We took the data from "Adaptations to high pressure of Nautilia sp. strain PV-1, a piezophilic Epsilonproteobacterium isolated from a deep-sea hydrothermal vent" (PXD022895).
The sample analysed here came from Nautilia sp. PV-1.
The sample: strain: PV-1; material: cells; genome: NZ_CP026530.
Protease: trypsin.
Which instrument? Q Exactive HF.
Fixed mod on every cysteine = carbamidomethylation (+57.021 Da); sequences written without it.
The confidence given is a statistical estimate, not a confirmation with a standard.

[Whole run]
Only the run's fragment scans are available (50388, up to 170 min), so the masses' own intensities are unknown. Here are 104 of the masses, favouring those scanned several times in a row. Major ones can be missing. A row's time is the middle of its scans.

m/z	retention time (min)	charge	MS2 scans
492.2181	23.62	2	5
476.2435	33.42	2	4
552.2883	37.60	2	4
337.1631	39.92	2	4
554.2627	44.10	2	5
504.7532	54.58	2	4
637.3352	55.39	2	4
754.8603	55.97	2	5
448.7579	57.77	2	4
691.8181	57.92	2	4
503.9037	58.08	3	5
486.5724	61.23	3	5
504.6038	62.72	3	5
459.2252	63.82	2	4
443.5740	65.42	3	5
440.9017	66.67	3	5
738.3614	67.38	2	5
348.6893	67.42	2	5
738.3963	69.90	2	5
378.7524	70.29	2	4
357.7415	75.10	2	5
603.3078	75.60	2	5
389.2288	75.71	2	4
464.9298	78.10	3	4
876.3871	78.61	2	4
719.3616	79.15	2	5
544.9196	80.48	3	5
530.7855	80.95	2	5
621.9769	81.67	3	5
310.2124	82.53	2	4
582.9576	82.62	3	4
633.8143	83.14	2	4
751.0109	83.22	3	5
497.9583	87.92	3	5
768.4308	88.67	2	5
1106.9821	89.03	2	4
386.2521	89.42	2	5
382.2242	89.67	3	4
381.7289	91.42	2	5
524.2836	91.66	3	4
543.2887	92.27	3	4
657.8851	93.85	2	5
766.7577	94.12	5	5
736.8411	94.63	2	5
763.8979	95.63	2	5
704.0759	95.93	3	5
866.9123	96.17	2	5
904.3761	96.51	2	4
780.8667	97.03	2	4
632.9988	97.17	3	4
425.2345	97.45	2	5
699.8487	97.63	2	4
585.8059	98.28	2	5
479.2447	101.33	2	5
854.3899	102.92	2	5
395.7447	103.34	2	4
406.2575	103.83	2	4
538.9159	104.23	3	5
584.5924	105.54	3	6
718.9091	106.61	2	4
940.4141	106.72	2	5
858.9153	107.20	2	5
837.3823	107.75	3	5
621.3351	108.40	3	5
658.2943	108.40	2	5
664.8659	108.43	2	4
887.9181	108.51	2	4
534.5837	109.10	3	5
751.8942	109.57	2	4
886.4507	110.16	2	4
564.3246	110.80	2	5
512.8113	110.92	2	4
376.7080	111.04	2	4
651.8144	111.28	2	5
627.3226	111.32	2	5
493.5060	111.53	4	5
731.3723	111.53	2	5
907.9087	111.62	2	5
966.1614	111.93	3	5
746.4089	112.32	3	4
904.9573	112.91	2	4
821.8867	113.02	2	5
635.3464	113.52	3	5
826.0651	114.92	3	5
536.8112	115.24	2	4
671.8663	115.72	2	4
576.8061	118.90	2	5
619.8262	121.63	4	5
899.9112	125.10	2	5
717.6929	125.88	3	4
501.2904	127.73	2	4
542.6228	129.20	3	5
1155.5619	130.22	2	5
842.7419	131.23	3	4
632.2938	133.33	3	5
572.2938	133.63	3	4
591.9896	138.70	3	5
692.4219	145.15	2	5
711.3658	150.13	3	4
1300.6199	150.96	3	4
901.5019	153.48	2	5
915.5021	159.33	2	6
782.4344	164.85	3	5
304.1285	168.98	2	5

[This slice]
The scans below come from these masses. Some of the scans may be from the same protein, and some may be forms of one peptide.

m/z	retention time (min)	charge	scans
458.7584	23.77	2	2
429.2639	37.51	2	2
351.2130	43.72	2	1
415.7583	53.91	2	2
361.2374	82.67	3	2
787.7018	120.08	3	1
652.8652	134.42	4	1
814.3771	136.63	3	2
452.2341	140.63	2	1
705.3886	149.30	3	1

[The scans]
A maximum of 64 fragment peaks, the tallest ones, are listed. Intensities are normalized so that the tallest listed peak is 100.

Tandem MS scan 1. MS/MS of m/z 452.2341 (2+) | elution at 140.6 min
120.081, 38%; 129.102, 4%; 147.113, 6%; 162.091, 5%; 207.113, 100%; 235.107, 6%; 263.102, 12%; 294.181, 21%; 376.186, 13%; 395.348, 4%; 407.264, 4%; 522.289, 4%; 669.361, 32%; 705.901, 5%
Candidate: SFFDIFK (secure)
Peak labels:
120.081 → F immonium
129.102 → y1-H2O
147.113 → y1
207.113 → a2
235.107 → b2
263.102 → int(FD)
294.181 → y2
376.186 → int(FDI)
407.264 → y3
522.289 → y4
669.361 → y5

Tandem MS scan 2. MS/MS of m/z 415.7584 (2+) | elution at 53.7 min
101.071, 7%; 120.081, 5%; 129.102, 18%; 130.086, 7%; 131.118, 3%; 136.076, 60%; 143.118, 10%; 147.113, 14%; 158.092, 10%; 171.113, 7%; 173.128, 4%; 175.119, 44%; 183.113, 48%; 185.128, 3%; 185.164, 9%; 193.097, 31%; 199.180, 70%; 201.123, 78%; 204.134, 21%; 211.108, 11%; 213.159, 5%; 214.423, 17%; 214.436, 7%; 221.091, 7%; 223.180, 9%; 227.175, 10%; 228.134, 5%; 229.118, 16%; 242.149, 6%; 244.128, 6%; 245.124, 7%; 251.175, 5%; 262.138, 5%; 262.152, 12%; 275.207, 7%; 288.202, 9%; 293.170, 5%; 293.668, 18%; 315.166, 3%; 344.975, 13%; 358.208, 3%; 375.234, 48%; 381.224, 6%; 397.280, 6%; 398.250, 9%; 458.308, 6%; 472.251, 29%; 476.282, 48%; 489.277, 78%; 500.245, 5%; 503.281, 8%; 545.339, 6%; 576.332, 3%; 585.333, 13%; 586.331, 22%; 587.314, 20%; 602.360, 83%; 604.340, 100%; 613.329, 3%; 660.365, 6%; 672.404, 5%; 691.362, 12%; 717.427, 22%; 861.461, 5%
Candidate: LLQTLSR (secure)
Peak labels:
101.071 → Q immonium
158.092 → y1-NH3
175.119 → y1
199.180 → a2
227.175 → b2
245.124 → y2-NH3
262.152 → y2
293.668 → y5-H2O²⁺
358.208 → y3-NH3
375.234 → y3
476.282 → y4
586.331 → y5-H2O
587.314 → y5-NH3
604.340 → y5
717.427 → y6

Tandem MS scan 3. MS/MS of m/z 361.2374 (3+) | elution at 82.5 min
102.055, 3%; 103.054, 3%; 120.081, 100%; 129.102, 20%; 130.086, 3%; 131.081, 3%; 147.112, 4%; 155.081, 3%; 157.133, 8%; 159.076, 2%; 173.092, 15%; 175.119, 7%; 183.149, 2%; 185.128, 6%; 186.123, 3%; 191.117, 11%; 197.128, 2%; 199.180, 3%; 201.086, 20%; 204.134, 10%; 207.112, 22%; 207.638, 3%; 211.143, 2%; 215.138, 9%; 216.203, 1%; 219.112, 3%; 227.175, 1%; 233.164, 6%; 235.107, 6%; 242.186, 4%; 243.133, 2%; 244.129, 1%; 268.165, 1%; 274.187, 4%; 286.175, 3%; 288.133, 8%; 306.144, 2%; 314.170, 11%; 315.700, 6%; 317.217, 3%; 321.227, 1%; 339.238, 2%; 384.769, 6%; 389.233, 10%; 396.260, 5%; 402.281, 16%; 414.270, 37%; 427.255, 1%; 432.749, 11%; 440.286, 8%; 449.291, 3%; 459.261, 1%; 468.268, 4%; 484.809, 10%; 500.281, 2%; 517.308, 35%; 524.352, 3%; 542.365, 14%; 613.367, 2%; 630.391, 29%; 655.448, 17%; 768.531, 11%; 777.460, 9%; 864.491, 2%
Candidate: IAEILKPLGK (secure)
Peak labels:
102.055 → E immonium
129.102 → y1-H2O
130.086 → y1-NH3
147.112 → y1
157.133 → a2
185.128 → b2
186.123 → y2-H2O
204.134 → y2
207.638 → y4²⁺
268.165 → int(PLG)
286.175 → a3
314.170 → b3
317.217 → y3
339.238 → int(LKP)
384.769 → y7²⁺
396.260 → y4-H2O
414.270 → y4
427.255 → b4
440.286 → y8-H2O²⁺
449.291 → y8²⁺
484.809 → y9²⁺
542.365 → y5
655.448 → y6
768.531 → y7

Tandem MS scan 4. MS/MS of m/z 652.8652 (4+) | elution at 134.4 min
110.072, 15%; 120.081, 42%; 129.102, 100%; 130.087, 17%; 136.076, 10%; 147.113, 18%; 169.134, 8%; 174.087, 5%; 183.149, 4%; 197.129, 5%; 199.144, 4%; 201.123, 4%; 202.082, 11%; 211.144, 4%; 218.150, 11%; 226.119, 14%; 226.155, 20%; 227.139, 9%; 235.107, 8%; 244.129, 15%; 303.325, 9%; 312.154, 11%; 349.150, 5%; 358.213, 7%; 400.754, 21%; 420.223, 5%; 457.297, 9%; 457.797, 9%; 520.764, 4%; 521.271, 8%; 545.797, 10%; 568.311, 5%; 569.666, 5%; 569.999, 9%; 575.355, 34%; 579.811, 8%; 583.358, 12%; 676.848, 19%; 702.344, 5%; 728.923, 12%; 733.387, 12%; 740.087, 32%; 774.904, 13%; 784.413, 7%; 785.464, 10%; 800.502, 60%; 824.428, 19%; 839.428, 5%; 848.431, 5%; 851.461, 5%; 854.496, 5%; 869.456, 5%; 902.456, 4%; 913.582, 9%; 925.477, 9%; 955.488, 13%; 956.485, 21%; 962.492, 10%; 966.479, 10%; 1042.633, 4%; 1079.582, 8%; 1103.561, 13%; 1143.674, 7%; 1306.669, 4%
Candidate: FDKPVDVTHLAEITELPKPFLAK (secure)
Peak labels:
110.072 → H immonium
120.081 → F immonium
129.102 → y1-H2O
130.087 → y1-NH3
147.113 → y1
169.134 → int(PV-CO)
183.149 → int(LP-CO)
197.129 → int(PV)
201.123 → y2-NH3
211.144 → int(LP)
218.150 → y2
226.155 → int(KP)
235.107 → a2
244.129 → int(DK)
312.154 → int(PVD)
358.213 → int(PFL)
400.754 → y7²⁺
457.297 → y8²⁺
457.797 → y8²⁺ iso1
569.666 → y15³⁺
569.999 → y15³⁺ iso1
575.355 → y5
583.358 → int(PKPFL)
676.848 → b12²⁺
702.344 → b6
728.923 → y13²⁺
733.387 → b13²⁺
740.087 → y20³⁺
774.904 → b14-H2O²⁺
785.464 → y14²⁺
800.502 → y7
839.428 → b15-H2O²⁺
848.431 → b15²⁺
902.456 → b8
913.582 → y8
1042.633 → y9
1143.674 → y10

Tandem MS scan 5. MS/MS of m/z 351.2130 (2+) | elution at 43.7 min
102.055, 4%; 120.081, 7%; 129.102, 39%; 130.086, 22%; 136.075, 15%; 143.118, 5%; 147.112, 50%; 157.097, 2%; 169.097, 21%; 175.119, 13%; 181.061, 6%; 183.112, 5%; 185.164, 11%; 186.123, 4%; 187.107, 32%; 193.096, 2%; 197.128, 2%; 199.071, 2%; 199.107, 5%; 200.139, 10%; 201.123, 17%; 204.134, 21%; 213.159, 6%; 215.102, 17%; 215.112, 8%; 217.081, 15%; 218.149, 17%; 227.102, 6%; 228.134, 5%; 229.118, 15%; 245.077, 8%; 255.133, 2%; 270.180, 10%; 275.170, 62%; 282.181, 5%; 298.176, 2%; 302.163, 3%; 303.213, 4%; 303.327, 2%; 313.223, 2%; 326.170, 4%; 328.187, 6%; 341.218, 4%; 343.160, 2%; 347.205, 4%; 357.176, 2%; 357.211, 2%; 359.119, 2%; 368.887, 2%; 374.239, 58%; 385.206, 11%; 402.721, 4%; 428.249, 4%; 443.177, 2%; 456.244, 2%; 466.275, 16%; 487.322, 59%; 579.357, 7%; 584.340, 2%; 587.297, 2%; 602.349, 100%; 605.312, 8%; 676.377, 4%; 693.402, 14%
Candidate: VDIVGAK (secure)
Peak labels:
129.102 → y1-H2O
130.086 → y1-NH3
147.112 → y1
157.097 → int(VG)
185.164 → int(IV-CO)
187.107 → a2
200.139 → y2-H2O
201.123 → y2-NH3
213.159 → int(IV)
215.102 → b2
218.149 → y2
228.134 → int(VGA)
229.118 → int(DI)
270.180 → int(IVG)
275.170 → y3
328.187 → b3
341.218 → int(IVGA)
357.211 → y4-NH3
374.239 → y4
385.206 → int(DIVG)
487.322 → y5
584.340 → y6-H2O
602.349 → y6

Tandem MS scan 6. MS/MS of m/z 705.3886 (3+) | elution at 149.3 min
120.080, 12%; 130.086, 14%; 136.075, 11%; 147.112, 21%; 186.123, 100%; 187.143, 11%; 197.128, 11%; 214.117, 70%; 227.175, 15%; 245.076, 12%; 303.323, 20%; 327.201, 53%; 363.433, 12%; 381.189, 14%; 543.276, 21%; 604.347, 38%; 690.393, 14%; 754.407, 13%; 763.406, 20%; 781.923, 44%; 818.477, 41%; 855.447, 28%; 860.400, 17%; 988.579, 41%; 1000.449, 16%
Candidate: NVLLVDEGANTGLTLLCAIK (probable)
Peak labels:
130.086 → y1-NH3
147.112 → y1
186.123 → a2
214.117 → b2
227.175 → int(LL)
245.076 → int(DE)
327.201 → b3
604.347 → y5
818.477 → y7
988.579 → y9

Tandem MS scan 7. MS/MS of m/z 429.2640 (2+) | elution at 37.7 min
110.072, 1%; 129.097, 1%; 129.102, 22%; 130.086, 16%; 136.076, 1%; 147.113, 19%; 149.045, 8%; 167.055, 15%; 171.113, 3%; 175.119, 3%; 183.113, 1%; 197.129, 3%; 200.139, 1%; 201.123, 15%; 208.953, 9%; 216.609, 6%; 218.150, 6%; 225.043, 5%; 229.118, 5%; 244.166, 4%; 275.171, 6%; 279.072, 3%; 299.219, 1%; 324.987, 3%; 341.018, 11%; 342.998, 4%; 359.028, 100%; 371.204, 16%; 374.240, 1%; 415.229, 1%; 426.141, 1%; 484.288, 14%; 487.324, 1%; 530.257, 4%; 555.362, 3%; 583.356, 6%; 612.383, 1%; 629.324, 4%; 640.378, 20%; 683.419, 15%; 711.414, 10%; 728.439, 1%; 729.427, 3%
Compared with scan 5, the neutral mass is about 156.10 Da heavier. The peaks in common include that scan's y1, y2, y3, y4 and y5. Moved by the same mass: that scan's b2 to 371.204 (b3 here), b3 to 484.288 (b4 here).
Candidate: RVDIVGAK (secure)
Peak labels:
129.102 → y1-H2O
130.086 → y1-NH3
147.113 → y1
200.139 → y2-H2O
201.123 → y2-NH3
218.150 → y2
244.166 → y5²⁺
275.171 → y3
371.204 → b3
374.240 → y4
484.288 → b4
487.324 → y5
555.362 → a5
583.356 → b5
612.383 → a6
640.378 → b6
683.419 → a7
711.414 → b7

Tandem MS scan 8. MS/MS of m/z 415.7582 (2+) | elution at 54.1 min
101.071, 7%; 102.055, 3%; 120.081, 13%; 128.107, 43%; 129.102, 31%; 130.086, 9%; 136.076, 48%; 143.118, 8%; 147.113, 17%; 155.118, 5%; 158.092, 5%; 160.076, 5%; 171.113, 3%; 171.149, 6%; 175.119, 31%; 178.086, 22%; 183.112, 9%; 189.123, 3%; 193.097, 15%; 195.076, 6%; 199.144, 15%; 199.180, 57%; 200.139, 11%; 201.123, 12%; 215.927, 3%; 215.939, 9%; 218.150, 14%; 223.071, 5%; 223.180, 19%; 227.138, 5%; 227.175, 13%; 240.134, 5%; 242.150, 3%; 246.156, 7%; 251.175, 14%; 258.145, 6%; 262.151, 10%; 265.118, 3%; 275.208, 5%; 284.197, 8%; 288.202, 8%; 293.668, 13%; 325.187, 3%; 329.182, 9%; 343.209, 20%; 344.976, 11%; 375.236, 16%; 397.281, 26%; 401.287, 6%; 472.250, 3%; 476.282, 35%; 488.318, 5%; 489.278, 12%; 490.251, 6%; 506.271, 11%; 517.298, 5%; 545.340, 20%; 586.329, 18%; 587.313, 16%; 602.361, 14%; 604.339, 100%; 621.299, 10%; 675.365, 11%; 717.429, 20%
The same precursor as scan 2 and at about the same time. The peaks in common include scan 2's b2, y1, y2, y3, y4, y5 and y6.
Candidate: LLQTLSR (secure)
Peak labels:
101.071 → Q immonium
158.092 → y1-NH3
175.119 → y1
199.180 → a2
227.175 → b2
262.151 → y2
293.668 → y5-H2O²⁺
375.236 → y3
476.282 → y4
586.329 → y5-H2O
587.313 → y5-NH3
604.339 → y5
717.429 → y6

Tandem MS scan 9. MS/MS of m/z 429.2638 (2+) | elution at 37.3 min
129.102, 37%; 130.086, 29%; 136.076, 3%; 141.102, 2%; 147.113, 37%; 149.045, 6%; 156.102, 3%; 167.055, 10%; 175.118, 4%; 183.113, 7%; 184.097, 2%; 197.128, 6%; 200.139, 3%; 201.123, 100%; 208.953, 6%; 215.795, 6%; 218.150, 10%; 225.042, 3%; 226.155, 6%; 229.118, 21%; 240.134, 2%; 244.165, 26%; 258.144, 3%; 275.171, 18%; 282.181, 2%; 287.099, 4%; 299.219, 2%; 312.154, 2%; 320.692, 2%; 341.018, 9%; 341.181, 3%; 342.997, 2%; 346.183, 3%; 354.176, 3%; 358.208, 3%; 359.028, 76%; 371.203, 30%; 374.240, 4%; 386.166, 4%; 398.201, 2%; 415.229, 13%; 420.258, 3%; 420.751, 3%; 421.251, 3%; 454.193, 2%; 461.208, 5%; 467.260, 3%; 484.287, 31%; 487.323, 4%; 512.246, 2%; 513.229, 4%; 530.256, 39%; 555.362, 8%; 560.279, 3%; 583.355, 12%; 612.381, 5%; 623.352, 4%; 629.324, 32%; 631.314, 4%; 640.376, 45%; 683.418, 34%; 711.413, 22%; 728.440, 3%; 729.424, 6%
Same precursor as scan 7 and at about the same time. The peaks in common include scan 7's b6, b7, y1, y2, y3, y4, y5 and y5²⁺.
Candidate: RVDIVGAK (secure)
Peak labels:
129.102 → y1-H2O
130.086 → y1-NH3
147.113 → y1
200.139 → y2-H2O
201.123 → y2-NH3
218.150 → y2
229.118 → int(DI)
244.165 → y5²⁺
258.144 → y3-NH3
275.171 → y3
320.692 → b6²⁺
354.176 → b3-NH3
371.203 → b3
374.240 → y4
420.258 → precursor-H2O²⁺
420.751 → precursor-NH3²⁺
421.251 → precursor-NH3²⁺ iso1
467.260 → b4-NH3
484.287 → b4
487.323 → y5
555.362 → a5
583.355 → b5
612.381 → a6
623.352 → b6-NH3
640.376 → b6
683.418 → a7
711.413 → b7

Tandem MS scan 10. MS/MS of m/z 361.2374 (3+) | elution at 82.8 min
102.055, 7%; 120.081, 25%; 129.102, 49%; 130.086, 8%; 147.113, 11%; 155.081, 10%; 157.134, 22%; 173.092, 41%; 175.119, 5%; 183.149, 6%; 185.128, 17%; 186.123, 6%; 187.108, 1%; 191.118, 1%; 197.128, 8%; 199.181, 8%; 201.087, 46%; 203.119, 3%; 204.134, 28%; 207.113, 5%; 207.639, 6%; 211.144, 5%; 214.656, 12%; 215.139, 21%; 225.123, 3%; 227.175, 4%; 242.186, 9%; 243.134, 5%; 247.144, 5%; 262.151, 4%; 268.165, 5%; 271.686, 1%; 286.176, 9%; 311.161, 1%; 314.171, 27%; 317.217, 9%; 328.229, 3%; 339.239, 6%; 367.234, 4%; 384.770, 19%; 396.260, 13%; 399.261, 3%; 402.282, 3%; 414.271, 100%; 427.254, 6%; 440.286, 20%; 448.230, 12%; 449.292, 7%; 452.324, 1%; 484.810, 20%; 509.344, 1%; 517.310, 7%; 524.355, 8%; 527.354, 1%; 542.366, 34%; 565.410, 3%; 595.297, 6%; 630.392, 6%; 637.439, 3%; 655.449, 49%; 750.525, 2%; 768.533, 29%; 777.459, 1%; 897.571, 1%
The same precursor as scan 3 and at about the same time. Recurring here: that scan's y4, y4²⁺, y5, y6, y7, y7²⁺, y8²⁺ and y9²⁺.
Candidate: IAEILKPLGK (secure)
Peak labels:
102.055 → E immonium
129.102 → y1-H2O
130.086 → y1-NH3
147.113 → y1
157.134 → a2
173.092 → int(AE-CO)
183.149 → int(PL-CO)
185.128 → b2
186.123 → y2-H2O
187.108 → y2-NH3
199.181 → int(IL-CO)
201.087 → int(AE)
204.134 → y2
207.639 → y4²⁺
211.144 → int(PL)
215.139 → int(EI-CO)
225.123 → int(EI-H2O)
227.175 → int(IL)
242.186 → int(LK)
243.134 → int(EI)
268.165 → int(PLG)
271.686 → y5²⁺
286.176 → a3
314.171 → b3
317.217 → y3
328.229 → y6²⁺
339.239 → int(LKP)
384.770 → y7²⁺
396.260 → y4-H2O
399.261 → a4
414.271 → y4
427.254 → b4
440.286 → y8-H2O²⁺
449.292 → y8²⁺
452.324 → int(ILKP)
484.810 → y9²⁺
542.366 → y5
655.449 → y6
768.533 → y7
897.571 → y8

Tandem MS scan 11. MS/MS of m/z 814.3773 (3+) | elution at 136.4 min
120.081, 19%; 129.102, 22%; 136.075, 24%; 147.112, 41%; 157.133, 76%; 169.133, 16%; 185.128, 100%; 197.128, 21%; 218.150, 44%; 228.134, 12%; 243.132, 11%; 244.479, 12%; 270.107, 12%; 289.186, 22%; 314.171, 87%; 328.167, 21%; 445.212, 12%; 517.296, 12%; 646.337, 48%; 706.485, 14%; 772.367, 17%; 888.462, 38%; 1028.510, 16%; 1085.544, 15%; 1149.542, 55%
Candidate: unknown

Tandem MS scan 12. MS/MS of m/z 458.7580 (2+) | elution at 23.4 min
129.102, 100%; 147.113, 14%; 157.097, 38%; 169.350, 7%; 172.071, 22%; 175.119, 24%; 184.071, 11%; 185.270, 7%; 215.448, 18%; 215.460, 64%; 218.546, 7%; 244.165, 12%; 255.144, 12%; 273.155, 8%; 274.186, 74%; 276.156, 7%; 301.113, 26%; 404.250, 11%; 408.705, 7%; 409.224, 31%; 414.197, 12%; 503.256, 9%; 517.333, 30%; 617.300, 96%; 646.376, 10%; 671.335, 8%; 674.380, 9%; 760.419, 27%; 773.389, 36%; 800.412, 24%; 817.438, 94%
Candidate: VGNELKEK (secure)
Peak labels:
129.102 → a2
147.113 → y1
157.097 → b2
172.071 → int(GN)
276.156 → y2
301.113 → int(GNE)
404.250 → y3
409.224 → y7²⁺
414.197 → int(GNEL)
517.333 → y4
646.376 → y5
760.419 → y6
800.412 → y7-NH3
817.438 → y7

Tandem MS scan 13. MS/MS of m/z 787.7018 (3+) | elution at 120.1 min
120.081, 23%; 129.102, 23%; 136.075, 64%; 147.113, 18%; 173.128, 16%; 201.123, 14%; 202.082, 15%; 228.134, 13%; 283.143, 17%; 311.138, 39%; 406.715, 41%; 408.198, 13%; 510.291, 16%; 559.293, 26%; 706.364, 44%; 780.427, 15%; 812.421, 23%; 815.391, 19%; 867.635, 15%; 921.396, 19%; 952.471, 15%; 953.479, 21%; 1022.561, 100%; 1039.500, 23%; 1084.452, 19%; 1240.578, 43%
Candidate: no peptide assigned

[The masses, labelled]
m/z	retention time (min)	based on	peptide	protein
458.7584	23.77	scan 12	VGNELKEK	secF
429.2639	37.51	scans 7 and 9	RVDIVGAK	secF
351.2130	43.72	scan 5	VDIVGAK	secF
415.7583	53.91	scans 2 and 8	LLQTLSR	Transcriptional regulator, BadM/Rrf2 family (B9L9I1)
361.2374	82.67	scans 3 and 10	IAEILKPLGK	secF
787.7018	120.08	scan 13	unlabelled	-
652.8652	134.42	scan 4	FDKPVDVTHLAEITELPKPFLAK	Transcriptional regulator, BadM/Rrf2 family (B9L9I1)
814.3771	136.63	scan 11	unlabelled	-
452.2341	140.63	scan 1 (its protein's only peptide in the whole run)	SFFDIFK	minE (rests on one peptide)
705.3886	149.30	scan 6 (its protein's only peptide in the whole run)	NVLLVDEGANTGLTLLCAIK	Uncharacterized protein (B9L9F2) (rests on one peptide)

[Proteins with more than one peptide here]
- Scans 2, 4 and 8: 2 peptides of Transcriptional regulator, BadM/Rrf2 family (NAMH_0886, B9L9I1, Nautilia profundicola). These scans cover residues 20-49 of its 138 residues.
- Scans 3, 5, 7, 9, 10 and 12: 4 peptides of Protein-export membrane protein SecF (secF, B9L685, Nautilia profundicola). These scans cover residues 107-116 and 121-136 of its 323 residues.